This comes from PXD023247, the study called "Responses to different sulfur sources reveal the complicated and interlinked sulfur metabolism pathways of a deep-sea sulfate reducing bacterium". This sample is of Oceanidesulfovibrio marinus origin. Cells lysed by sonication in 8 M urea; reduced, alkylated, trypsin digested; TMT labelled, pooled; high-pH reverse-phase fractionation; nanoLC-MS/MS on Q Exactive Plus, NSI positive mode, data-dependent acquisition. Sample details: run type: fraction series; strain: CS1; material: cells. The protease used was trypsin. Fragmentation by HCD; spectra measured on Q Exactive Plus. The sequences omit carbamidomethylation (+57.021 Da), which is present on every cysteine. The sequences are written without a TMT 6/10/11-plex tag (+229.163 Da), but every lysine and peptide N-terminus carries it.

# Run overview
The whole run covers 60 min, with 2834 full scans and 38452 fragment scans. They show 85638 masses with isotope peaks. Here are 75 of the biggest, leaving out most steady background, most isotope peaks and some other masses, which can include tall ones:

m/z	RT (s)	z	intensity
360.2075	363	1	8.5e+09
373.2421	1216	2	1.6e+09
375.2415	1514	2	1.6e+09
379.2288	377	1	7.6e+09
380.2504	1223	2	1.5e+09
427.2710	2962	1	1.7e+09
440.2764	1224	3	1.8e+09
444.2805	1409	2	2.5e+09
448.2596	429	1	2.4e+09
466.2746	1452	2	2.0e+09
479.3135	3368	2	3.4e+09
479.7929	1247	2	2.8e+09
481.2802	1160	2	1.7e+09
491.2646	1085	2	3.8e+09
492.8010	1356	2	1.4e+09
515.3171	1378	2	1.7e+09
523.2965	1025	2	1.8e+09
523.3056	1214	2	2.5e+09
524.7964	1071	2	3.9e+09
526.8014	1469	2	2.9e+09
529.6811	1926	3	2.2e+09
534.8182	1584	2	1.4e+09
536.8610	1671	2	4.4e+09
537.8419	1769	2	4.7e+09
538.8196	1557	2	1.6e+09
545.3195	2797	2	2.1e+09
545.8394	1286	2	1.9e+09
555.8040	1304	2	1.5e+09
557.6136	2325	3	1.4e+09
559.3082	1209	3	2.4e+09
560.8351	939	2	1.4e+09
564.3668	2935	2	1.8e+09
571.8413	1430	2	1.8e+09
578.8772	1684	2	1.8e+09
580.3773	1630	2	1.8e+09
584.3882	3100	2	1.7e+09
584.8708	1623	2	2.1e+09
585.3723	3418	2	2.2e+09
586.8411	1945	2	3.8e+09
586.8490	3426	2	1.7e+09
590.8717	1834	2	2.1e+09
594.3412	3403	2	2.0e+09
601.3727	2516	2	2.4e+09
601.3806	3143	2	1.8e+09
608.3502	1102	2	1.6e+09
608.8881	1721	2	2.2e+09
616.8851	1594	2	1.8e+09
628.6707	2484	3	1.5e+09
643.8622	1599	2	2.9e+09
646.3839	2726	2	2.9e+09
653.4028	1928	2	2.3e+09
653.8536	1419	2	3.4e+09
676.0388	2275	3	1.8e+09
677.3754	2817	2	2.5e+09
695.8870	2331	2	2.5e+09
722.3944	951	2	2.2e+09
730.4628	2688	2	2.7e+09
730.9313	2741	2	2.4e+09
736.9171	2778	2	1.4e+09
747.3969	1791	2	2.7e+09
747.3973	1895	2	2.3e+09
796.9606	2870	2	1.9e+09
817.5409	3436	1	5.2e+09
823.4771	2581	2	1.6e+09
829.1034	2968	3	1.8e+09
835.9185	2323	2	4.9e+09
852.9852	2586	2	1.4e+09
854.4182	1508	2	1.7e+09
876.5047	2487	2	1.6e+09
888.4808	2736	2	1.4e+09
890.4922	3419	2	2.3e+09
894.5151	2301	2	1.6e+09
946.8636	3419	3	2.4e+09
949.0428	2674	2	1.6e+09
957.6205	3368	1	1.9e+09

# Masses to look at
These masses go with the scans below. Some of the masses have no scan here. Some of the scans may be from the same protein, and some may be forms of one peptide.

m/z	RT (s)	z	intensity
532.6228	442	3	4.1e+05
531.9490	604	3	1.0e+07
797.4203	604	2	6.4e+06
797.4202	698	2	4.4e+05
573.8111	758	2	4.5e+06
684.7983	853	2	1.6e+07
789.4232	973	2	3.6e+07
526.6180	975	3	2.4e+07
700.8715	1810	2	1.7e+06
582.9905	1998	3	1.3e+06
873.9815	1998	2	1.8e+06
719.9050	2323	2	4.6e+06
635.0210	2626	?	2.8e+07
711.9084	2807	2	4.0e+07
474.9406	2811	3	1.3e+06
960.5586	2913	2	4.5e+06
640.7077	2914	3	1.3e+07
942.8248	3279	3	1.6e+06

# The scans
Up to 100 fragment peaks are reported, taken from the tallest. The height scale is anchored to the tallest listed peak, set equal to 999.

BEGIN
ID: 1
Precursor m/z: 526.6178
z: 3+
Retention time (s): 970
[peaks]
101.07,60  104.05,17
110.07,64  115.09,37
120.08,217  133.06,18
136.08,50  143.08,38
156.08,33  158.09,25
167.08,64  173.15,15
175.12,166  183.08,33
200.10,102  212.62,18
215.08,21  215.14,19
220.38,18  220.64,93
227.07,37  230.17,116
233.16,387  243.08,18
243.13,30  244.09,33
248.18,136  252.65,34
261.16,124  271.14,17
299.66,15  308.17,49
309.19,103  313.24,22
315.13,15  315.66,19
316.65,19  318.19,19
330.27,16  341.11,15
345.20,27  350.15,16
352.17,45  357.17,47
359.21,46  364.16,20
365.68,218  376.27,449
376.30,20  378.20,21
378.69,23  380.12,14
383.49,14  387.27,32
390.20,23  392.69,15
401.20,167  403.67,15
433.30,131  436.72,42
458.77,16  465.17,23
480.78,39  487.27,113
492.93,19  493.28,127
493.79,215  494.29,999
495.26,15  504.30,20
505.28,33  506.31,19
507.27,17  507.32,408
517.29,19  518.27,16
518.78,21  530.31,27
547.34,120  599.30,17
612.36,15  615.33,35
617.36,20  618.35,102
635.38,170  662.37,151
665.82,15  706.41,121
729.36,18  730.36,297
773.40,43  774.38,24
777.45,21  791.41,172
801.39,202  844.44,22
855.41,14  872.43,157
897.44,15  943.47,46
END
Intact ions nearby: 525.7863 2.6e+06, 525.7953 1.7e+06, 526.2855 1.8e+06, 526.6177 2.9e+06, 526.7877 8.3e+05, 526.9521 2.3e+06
Marked peaks:
101.07: Imm-Q
104.05: Imm-M
230.17: intact tag
271.14: internal AAQ
315.13: internal QDA
318.19: y3²⁺
345.20: y4-NH3²⁺
359.21: b1
376.27: y1
487.27: b2
507.32: y2
615.33: b3
617.36: y3-H2O
618.35: y3-NH3
635.38: y3
706.41: y4
730.36: b4
773.40: a5
777.45: y5
801.39: b5
844.44: a6
855.41: b6-NH3
872.43: b6
943.47: b7
Candidate: EQQDAAAQMK (prob. 99%)
From: Hydrogenase (DQK91_21735, A0A6P1ZDL0)

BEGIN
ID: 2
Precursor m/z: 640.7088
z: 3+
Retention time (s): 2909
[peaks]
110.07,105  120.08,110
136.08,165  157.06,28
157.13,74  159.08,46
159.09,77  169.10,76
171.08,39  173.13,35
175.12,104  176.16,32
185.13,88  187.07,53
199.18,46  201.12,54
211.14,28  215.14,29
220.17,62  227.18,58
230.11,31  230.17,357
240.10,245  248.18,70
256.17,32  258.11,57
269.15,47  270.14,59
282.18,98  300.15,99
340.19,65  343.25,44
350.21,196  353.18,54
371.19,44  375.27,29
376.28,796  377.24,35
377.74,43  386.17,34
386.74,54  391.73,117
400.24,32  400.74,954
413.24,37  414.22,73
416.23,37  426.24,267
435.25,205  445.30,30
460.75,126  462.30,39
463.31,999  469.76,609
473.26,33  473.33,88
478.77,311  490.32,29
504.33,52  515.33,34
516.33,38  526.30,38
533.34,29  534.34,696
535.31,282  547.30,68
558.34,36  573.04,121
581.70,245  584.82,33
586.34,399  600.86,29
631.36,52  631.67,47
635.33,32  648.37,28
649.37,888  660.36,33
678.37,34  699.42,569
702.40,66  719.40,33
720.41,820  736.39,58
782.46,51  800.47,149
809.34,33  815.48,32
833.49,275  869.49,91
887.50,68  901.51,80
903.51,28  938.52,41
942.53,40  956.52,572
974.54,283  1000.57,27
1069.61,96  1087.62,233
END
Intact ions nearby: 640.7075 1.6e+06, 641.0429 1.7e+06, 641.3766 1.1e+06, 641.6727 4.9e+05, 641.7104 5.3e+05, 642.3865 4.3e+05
Marked peaks:
157.13: internal LA-CO
159.08: internal AS
173.13: internal SL-CO
185.13: internal LA
187.07: internal EG
199.18: internal LL-CO
201.12: internal SL
215.14: internal LT
227.18: internal LL
230.17: intact tag
258.11: internal ADA
300.15: internal EGL
371.19: internal LADA
376.28: y1
413.24: internal EGLL
416.23: b2
445.30: y2-H2O
463.31: y2
473.26: b3
516.33: y3-H2O
534.34: y3
558.34: a4
586.34: b4
631.36: y4-H2O
649.37: y4
699.42: b5
702.40: y5-H2O
720.41: y5
782.46: b6-H2O
800.47: b6
815.48: y6-H2O
833.49: y6
869.49: b7-H2O
887.50: b7
956.52: b8-H2O
974.54: b8
1069.61: b9-H2O
1087.62: b9
Candidate: GEGLLTSSLLADASK (prob. 99%)
From: Hydrogenase (DQK91_21735, A0A6P1ZDL0)

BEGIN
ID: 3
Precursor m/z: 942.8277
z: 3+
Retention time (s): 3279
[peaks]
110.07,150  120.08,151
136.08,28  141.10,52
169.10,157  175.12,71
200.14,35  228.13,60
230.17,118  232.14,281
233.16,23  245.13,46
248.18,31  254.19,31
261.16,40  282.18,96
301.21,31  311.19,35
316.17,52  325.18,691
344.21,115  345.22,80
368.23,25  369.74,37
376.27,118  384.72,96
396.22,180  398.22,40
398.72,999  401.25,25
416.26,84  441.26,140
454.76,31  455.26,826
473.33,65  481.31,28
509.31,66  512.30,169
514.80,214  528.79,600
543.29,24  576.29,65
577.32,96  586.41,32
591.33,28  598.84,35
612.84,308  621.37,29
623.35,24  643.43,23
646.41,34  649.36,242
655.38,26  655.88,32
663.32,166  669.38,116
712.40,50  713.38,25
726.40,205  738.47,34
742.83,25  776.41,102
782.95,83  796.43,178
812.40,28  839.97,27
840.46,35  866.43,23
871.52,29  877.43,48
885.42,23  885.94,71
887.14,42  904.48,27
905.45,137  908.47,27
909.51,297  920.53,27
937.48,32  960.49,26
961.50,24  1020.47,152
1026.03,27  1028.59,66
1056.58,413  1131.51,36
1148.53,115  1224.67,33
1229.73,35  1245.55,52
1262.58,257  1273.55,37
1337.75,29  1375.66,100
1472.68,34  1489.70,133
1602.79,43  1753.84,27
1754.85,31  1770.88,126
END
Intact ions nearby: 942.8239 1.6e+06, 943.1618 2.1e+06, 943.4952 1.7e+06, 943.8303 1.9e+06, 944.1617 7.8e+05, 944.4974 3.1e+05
Marked peaks:
110.07: Imm-H
120.08: Imm-F
141.10: internal PA-CO
169.10: internal PA
175.12: y1
200.14: internal LN-CO
228.13: internal LN
230.17: intact tag
232.14: y2
233.16: internal FL-CO
245.13: internal FP
261.16: internal FL
282.18: internal PAL
316.17: internal FPA
325.18: b4²⁺
344.21: b1
345.22: y3
396.22: internal PALN
398.22: internal HFL
398.72: b5²⁺
416.26: y4
441.26: b2
455.26: b6²⁺
509.31: internal PALNL
512.30: b3
528.79: b7²⁺
576.29: y5
577.32: b8²⁺
612.84: b9²⁺
621.37: a4
623.35: internal PALNLN
649.36: b4
663.32: y6
669.38: b10²⁺
713.38: internal PAHFLF
726.40: b11²⁺
776.41: y7
782.95: b12²⁺
796.43: b5
839.97: b13²⁺
840.46: b13²⁺ M+1
877.43: y16-NH3²⁺
885.94: y16²⁺
905.45: y8
909.51: b6
961.50: b15²⁺
1020.47: y9
1026.03: b16²⁺
1028.59: a7
1056.58: b7
1131.51: y10-NH3
1148.53: y10
1224.67: b9
1245.55: y11-NH3
1262.58: y11
1337.75: b10
1375.66: y12
1472.68: y13-NH3
1489.70: y13
1602.79: y14
1753.84: y16-NH3
1754.85: y16-NH3 M+1
1770.88: y16
Candidate: NPAHFLFPALNLNQDELSCAIGR (prob. 99%)
From: Glutamine--scyllo-inositol aminotransferase (DQK91_07735, A0A6P1ZIA0)

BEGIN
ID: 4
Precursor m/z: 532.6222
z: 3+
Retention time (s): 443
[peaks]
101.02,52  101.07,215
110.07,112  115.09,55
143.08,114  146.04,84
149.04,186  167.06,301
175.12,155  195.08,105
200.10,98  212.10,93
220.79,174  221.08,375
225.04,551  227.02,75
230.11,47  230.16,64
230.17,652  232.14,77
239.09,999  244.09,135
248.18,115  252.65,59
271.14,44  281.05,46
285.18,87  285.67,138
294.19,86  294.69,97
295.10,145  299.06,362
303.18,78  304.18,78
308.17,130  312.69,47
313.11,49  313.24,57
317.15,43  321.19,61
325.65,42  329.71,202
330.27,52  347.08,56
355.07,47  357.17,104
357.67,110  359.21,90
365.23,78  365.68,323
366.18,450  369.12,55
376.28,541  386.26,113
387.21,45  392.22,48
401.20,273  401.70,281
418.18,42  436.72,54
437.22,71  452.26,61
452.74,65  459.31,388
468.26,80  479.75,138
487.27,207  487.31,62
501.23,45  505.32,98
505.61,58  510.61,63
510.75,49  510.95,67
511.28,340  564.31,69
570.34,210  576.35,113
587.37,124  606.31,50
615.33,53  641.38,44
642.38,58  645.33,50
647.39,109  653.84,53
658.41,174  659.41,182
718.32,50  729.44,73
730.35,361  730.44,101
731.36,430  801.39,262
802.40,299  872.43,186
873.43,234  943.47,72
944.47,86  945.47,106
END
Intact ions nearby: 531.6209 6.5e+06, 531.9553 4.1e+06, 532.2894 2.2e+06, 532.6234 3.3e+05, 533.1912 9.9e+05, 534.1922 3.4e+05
Marked peaks:
101.07: Imm-Q
230.17: intact tag
359.21: b1
376.28: y1
459.31: y2-CH4SO
487.27: b2
510.61: p-CH4SO³⁺
510.95: p-CH4SO³⁺ M+1
511.28: p-CH4SO³⁺ M+2
587.37: y3-CH4SO
615.33: b3
658.41: y4-CH4SO
659.41: y4-CH4SO M+1
729.44: y5-CH4SO
730.35: b4
730.44: y5-CH4SO M+1
731.36: b4 M+1
801.39: b5
802.40: b5 M+1
872.43: b6
873.43: b6 M+1
943.47: b7
944.47: b7 M+1
945.47: b7 M+2
Candidate: EQQDAAAQM(+15.99)K picked at isotope +2 (prob. 80%)
From: Hydrogenase (DQK91_21735, A0A6P1ZDL0), if the peptide is right

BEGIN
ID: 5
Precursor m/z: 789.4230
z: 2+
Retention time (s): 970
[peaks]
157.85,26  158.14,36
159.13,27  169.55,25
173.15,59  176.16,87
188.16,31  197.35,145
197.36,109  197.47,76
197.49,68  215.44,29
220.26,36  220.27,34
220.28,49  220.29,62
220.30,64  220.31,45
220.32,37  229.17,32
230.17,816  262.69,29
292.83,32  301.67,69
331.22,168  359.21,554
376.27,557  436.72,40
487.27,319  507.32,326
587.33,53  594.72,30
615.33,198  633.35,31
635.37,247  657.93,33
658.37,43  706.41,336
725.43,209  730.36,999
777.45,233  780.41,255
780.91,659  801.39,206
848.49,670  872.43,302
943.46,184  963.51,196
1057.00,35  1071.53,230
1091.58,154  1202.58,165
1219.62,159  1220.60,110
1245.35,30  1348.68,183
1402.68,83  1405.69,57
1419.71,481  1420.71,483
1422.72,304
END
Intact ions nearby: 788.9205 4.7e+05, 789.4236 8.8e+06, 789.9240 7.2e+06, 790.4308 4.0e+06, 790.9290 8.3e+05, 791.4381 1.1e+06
Same neutral mass as scan 1, at another charge and at about the same time. The peaks in common include scan 1's b5, b6, b7, y1, y2, y3, y4 and y5.
Marked peaks:
230.17: intact tag
331.22: a1
359.21: b1
376.27: y1
487.27: b2
507.32: y2
587.33: a3
615.33: b3
635.37: y3
706.41: y4
730.36: b4
777.45: y5
780.41: p-H2O²⁺
780.91: p-NH3²⁺
801.39: b5
848.49: y6
872.43: b6
943.46: b7
963.51: y7
1071.53: b8
1091.58: y8
1219.62: y9
Candidate: EQQDAAAQMK (prob. 99%)
From: Hydrogenase (DQK91_21735, A0A6P1ZDL0)

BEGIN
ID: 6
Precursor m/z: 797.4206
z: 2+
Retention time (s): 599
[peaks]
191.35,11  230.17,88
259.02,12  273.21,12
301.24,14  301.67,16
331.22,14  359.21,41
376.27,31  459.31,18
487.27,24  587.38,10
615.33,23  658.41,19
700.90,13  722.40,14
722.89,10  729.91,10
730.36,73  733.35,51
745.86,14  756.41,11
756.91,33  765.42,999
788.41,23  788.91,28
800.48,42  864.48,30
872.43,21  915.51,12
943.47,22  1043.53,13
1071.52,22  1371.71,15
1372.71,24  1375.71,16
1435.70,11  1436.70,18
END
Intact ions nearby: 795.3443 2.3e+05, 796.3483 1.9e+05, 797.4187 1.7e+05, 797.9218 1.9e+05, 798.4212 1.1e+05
Relative to scan 1, this peptide measures about 16.00 Da heavier. Recurring here: that scan's b1, b2, b3, b4, b6, b7 and y1. Shifted by that mass: that scan's y4 to 722.40.
Marked peaks:
230.17: intact tag
331.22: a1
359.21: b1
376.27: y1
459.31: y2-CH4SO
487.27: b2
615.33: b3
658.41: y4-CH4SO
722.40: y4
730.36: b4
765.42: p-CH4SO²⁺
788.41: p-H2O²⁺
788.91: p-NH3²⁺
800.48: y6-CH4SO
864.48: y6
872.43: b6
915.51: y7-CH4SO
943.47: b7
1043.53: a8
1071.52: b8
Candidate: EQQDAAAQM(+15.99)K (prob. 99%)
From: Hydrogenase (DQK91_21735, A0A6P1ZDL0)

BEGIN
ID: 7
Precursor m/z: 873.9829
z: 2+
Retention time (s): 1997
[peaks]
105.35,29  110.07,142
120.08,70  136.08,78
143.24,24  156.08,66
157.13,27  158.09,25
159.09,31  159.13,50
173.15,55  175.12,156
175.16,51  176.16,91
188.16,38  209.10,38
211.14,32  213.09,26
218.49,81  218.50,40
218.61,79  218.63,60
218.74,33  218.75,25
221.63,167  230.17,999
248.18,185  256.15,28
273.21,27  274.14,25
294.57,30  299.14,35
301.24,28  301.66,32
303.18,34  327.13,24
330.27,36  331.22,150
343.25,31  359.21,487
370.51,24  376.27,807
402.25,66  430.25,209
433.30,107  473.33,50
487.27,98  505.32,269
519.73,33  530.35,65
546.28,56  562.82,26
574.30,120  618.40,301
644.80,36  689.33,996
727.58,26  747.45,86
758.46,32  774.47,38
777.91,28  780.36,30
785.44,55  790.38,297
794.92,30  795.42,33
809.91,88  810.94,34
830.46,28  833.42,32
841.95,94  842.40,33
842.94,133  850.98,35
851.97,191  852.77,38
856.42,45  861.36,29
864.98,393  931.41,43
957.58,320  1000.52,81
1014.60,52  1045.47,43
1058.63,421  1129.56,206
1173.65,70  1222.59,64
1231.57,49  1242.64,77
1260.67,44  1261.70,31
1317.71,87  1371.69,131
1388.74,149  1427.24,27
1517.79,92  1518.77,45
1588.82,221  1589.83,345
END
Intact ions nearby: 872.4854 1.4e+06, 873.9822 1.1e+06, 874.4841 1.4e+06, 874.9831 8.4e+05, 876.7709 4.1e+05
Marked peaks:
211.14: internal PL
230.17: intact tag
331.22: a1
359.21: b1
376.27: y1
402.25: a2
430.25: b2
487.27: b3
505.32: y2
574.30: b4
618.40: y3
689.33: b5
747.45: y4
790.38: b6
864.98: p-H2O²⁺
957.58: y6
1000.52: b8
1058.63: y7
1129.56: b9
1173.65: y8
1242.64: b10
1317.71: y10
1371.69: b11
1388.74: y11
Candidate: EAGSDTPLELEK (prob. 99%)
From: Hydrogenase (DQK91_21735, A0A6P1ZDL0)

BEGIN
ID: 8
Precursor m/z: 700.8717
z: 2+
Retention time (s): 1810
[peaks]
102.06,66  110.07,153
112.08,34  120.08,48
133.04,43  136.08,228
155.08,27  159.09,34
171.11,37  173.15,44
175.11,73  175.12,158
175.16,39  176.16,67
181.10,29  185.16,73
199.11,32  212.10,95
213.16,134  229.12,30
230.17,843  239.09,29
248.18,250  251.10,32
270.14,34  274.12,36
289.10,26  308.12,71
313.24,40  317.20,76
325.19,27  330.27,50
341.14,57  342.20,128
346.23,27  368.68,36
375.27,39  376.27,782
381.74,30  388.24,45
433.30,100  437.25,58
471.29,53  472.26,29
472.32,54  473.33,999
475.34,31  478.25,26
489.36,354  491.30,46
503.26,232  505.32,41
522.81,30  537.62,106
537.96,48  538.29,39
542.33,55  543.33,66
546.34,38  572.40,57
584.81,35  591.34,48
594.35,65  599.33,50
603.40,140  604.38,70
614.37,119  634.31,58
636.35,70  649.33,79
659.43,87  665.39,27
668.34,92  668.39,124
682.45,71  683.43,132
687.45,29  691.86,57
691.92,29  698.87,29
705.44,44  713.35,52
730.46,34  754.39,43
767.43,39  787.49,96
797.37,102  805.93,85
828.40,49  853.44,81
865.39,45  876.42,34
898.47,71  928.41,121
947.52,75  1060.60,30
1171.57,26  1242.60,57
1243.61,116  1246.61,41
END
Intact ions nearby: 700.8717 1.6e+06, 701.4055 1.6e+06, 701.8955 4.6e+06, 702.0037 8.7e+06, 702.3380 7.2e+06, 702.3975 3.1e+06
Marked peaks:
136.08: Imm-Y
230.17: intact tag
317.20: b1
376.27: y1
388.24: b2
473.33: y2
503.26: b3
634.31: b4
691.86: p-H2O²⁺
767.43: y4
797.37: b5
898.47: y5
928.41: b6
Candidate: SADMYMPK (prob. 99%)
From: Alpha/beta hydrolase (DQK91_20370, A0A6P1ZCA5)

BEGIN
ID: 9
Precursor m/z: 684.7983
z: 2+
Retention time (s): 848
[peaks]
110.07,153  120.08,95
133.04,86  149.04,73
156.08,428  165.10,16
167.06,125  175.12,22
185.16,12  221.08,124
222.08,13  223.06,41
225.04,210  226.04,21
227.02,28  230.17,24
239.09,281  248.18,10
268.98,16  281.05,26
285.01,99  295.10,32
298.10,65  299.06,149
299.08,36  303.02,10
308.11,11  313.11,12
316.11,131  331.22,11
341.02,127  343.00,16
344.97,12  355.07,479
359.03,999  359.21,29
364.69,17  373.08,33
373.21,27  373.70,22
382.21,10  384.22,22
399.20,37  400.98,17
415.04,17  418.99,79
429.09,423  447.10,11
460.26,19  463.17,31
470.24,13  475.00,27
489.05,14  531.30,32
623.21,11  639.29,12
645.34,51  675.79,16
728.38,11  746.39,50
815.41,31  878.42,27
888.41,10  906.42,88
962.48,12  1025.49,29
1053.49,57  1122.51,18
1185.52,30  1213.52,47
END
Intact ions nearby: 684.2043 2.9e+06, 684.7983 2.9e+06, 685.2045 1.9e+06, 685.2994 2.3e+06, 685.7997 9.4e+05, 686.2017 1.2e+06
Marked peaks:
110.07: Imm-H
120.08: Imm-F
133.04: Imm-C(cam)
156.08: y1
230.17: intact tag
298.10: y2-H2O
316.11: y2
331.22: a1
359.21: b1
460.26: b2
463.17: y3
531.30: b3
623.21: y4
645.34: b4
675.79: p-H2O²⁺
728.38: b5-H2O
746.39: b5
878.42: a6
888.41: b6-H2O
906.42: b6
1025.49: a7
1053.49: b7
1185.52: a8
1213.52: b8
Candidate: ETANTCFCH (prob. 99%)
From: Hydrogenase (DQK91_21735, A0A6P1ZDL0)

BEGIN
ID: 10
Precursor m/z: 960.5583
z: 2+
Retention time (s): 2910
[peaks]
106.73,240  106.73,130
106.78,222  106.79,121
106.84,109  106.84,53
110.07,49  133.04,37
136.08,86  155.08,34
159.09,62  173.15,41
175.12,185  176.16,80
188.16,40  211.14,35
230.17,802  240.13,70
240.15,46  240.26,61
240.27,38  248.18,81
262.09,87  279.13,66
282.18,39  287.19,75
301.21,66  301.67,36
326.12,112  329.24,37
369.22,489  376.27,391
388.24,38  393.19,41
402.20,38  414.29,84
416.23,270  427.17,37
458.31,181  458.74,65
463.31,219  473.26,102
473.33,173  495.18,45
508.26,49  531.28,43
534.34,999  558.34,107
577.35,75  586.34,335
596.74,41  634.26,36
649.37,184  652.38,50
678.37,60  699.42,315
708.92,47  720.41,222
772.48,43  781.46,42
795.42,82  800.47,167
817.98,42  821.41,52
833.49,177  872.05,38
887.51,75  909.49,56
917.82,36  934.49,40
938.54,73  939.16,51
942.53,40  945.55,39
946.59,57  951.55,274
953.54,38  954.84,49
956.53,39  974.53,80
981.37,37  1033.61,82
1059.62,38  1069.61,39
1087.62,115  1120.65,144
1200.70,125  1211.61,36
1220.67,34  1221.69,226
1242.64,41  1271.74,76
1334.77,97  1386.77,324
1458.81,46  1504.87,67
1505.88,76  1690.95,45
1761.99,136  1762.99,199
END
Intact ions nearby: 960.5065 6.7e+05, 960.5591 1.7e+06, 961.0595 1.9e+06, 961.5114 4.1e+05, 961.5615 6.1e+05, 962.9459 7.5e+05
Same neutral mass as scan 2, in a different charge state and at about the same time. Shared peaks include that scan's b8, b9, y1, y2, y3, y4, y5 and y6.
Marked peaks:
230.17: intact tag
287.19: b1
376.27: y1
388.24: a2
416.23: b2
463.31: y2
473.26: b3
534.34: y3
558.34: a4
586.34: b4
649.37: y4
699.42: b5
720.41: y5
800.47: b6
833.49: y6
887.51: b7
946.59: y7
951.55: p-H2O²⁺
956.53: b8-H2O
974.53: b8
1033.61: y8
1059.62: a9
1069.61: b9-H2O
1087.62: b9
1120.65: y9
1200.70: b10
1221.69: y10
1271.74: b11
1334.77: y11
1386.77: b12
1504.87: y13
1505.88: y13 M+1
Candidate: GEGLLTSSLLADASK (prob. 99%)
From: Hydrogenase (DQK91_21735, A0A6P1ZDL0)

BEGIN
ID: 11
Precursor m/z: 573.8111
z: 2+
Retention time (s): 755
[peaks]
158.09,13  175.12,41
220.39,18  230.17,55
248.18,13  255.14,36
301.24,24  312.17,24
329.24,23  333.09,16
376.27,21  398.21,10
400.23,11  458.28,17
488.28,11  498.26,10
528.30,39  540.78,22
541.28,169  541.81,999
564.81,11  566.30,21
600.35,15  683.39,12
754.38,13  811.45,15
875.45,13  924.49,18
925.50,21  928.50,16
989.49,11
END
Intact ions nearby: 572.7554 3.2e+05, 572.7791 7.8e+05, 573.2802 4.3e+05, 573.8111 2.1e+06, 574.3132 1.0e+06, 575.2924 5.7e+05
Marked peaks:
158.09: y1-NH3
175.12: y1
230.17: intact tag
255.14: y2-NH3
301.24: a1
312.17: y3-NH3
329.24: b1
400.23: y4
458.28: b2
541.81: p-CH4SO²⁺
564.81: p-H2O²⁺
600.35: b4
683.39: b5-CH4SO
754.38: y8-CH4SO
811.45: b7-CH4SO
875.45: b7
Candidate: VEAAM(+15.99)AGPR (prob. 90%)
From: Glutamine--scyllo-inositol aminotransferase (DQK91_07735, A0A6P1ZIA0)

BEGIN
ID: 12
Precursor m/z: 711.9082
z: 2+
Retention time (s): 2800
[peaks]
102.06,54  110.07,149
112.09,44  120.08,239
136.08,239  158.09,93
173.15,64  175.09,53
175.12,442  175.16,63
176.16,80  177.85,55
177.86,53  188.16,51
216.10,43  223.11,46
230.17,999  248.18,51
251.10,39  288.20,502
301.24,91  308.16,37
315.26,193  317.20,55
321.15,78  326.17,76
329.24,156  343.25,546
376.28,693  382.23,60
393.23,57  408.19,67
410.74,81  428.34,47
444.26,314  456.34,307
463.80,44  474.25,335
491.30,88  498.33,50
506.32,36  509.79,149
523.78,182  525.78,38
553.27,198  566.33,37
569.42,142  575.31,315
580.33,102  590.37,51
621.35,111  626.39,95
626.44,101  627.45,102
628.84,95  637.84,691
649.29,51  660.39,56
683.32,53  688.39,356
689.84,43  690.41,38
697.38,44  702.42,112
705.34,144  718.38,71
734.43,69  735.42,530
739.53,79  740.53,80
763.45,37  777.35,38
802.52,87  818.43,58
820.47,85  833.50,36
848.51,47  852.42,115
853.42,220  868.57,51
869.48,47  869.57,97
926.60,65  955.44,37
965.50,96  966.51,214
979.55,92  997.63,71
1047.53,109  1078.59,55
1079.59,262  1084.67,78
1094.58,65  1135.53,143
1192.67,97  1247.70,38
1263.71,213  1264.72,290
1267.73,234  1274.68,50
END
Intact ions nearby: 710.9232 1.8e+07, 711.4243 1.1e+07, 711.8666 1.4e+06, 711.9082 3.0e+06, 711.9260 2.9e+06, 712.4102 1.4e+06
Marked peaks:
120.08: Imm-F
230.17: intact tag
301.24: a1
329.24: b1
376.28: y1
444.26: b2
491.30: y2
575.31: b3
621.35: y3-NH3
660.39: a4
688.39: b4
735.42: y4
848.51: y5
979.55: y6
1047.53: b7
1094.58: y7
Candidate: VDMIPFDK (prob. 99%)
From: Alpha/beta hydrolase (DQK91_20370, A0A6P1ZCA5)
Probably co-isolated: LLLGIEGASYR [z=2] - y1 175.12, b2 456.34, y5 553.27, b3 569.42, b4 626.44, b5 739.53, y8 852.42, b6 868.57, y9 965.50, y10 1078.59

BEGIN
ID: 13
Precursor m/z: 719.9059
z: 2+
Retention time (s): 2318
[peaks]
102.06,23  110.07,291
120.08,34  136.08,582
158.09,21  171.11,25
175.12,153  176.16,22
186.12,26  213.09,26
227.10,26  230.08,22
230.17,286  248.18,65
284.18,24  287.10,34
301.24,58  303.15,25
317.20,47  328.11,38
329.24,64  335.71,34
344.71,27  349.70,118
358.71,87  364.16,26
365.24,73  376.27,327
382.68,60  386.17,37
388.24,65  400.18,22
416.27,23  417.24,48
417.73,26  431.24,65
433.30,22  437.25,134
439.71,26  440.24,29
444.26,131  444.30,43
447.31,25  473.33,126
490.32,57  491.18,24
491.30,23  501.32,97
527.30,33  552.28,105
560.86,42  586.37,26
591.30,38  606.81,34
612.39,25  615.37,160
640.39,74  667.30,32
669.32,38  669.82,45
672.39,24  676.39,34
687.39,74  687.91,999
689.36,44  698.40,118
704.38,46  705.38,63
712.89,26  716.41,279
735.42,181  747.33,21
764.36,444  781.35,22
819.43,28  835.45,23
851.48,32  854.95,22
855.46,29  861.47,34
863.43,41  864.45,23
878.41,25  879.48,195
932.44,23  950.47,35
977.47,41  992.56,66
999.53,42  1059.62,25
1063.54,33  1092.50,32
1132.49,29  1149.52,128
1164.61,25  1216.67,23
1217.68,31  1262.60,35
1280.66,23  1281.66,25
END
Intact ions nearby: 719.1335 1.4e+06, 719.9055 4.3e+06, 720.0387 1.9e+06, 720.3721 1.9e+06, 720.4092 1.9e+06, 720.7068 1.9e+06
Compared with scan 12, the neutral mass is about 16.00 Da heavier. Shared peaks include scan 12's b1, b2, y1, y2 and y4. Moved by the same mass: scan 12's b3 to 591.30, b4 to 704.38, b7 to 1063.54.
Marked peaks:
120.08: Imm-F
230.17: intact tag
301.24: a1
329.24: b1
376.27: y1
416.27: a2
444.26: b2
491.30: y2
527.30: b3-CH4SO
591.30: b3
640.39: b4-CH4SO
676.39: a4
687.91: p-CH4SO²⁺
704.38: b4
735.42: y4
999.53: b7-CH4SO
1063.54: b7
Candidate: VDM(+15.99)IPFDK (prob. 90%)
From: Alpha/beta hydrolase (DQK91_20370, A0A6P1ZCA5)

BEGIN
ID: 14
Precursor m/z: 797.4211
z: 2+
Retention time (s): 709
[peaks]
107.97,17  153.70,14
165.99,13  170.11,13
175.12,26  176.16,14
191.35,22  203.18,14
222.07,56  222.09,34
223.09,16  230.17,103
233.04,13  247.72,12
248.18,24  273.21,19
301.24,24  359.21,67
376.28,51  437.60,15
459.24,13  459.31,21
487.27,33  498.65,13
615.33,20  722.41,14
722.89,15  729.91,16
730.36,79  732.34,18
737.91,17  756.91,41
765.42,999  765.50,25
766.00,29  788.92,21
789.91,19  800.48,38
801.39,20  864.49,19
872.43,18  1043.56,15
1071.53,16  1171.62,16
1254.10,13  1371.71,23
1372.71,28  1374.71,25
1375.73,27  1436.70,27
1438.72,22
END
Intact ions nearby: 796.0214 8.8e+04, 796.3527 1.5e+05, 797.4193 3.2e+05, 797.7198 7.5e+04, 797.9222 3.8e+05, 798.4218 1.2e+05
Same precursor as scan 6, but 2 min later. The peaks in common include that scan's b2, b3, b4, b6, b8, y1, y4 and y6.
Marked peaks:
230.17: intact tag
359.21: b1
376.28: y1
459.31: y2-CH4SO
487.27: b2
615.33: b3
722.41: y4
730.36: b4
765.42: p-CH4SO²⁺
800.48: y6-CH4SO
801.39: b5
864.49: y6
872.43: b6
1071.53: b8
Candidate: EQQDAAAQM(+15.99)K (prob. 99%)
From: Hydrogenase (DQK91_21735, A0A6P1ZDL0)

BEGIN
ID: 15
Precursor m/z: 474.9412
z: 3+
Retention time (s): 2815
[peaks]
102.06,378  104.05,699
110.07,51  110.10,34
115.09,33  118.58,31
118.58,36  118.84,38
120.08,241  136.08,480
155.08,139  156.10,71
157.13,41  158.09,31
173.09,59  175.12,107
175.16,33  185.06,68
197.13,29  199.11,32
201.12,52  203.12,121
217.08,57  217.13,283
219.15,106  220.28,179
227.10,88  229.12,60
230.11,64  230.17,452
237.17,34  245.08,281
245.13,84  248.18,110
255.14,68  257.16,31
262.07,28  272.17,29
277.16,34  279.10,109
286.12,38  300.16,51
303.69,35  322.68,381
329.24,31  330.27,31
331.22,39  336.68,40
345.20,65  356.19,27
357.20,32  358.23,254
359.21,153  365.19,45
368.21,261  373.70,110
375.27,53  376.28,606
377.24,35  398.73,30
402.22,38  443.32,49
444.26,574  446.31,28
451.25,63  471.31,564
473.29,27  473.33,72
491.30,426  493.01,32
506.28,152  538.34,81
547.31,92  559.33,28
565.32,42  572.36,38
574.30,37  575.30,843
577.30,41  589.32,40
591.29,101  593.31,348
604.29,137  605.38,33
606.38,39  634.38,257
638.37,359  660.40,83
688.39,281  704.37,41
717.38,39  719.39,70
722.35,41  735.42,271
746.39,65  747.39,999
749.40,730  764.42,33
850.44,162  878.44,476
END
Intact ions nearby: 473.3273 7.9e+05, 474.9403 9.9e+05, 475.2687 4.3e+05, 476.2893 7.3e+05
Same neutral mass as scan 12, in a different charge state and at about the same time. Shared peaks include that scan's b1, b2, b3, b4, y1, y2 and y4.
Marked peaks:
104.05: Imm-M
120.08: Imm-F
230.17: intact tag
329.24: b1
359.21: y4-H2O²⁺
368.21: y4²⁺
376.28: y1
444.26: b2
473.29: y2-H2O
491.30: y2
547.31: a3
575.30: b3
638.37: y3
660.40: a4
688.39: b4
735.42: y4
Candidate: VDMIPFDK (prob. 99%)
From: Alpha/beta hydrolase (DQK91_20370, A0A6P1ZCA5)

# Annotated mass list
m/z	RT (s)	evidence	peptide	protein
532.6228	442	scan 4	EQQDAAAQM(+15.99)K picked at isotope +2 (uncertain)	Hydrogenase (A0A6P1ZDL0), if the peptide is right
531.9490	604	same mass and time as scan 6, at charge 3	EQQDAAAQM(+15.99)K	Hydrogenase (A0A6P1ZDL0)
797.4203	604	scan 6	EQQDAAAQM(+15.99)K	Hydrogenase (A0A6P1ZDL0)
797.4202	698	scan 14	EQQDAAAQM(+15.99)K	Hydrogenase (A0A6P1ZDL0)
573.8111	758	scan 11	VEAAM(+15.99)AGPR	Glutamine--scyllo-inositol aminotransferase (A0A6P1ZIA0)
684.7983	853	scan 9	ETANTCFCH	Hydrogenase (A0A6P1ZDL0)
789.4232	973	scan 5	EQQDAAAQMK	Hydrogenase (A0A6P1ZDL0)
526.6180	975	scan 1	EQQDAAAQMK	Hydrogenase (A0A6P1ZDL0)
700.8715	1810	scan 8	SADMYMPK	Alpha/beta hydrolase (A0A6P1ZCA5)
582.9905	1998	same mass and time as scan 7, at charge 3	EAGSDTPLELEK	Hydrogenase (A0A6P1ZDL0)
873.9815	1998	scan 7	EAGSDTPLELEK	Hydrogenase (A0A6P1ZDL0)
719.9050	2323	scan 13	VDM(+15.99)IPFDK	Alpha/beta hydrolase (A0A6P1ZCA5)
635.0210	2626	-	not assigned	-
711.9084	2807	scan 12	VDMIPFDK	Alpha/beta hydrolase (A0A6P1ZCA5)
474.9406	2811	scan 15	VDMIPFDK	Alpha/beta hydrolase (A0A6P1ZCA5)
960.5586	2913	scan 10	GEGLLTSSLLADASK	Hydrogenase (A0A6P1ZDL0)
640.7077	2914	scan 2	GEGLLTSSLLADASK	Hydrogenase (A0A6P1ZDL0)
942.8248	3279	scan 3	NPAHFLFPALNLNQDELSCAIGR	Glutamine--scyllo-inositol aminotransferase (A0A6P1ZIA0)

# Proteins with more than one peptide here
- Scans 1, 2, 5, 6, 7, 9, 10 and 14: 4 peptides of Hydrogenase (DQK91_21735, A0A6P1ZDL0). These scans cover residues 40-51, 138-146 and 178-202 of its 352 residues. Scan 4 may belong here too.
- Scans 3 and 11: 2 peptides of Glutamine--scyllo-inositol aminotransferase (DQK91_07735, A0A6P1ZIA0). These scans cover residues 286-308 and 439-447 of its 448 residues.
- Scans 8, 12, 13 and 15: 2 peptides of Alpha/beta hydrolase (DQK91_20370, A0A6P1ZCA5). These scans cover residues 29-36 and 301-308 of its 318 residues.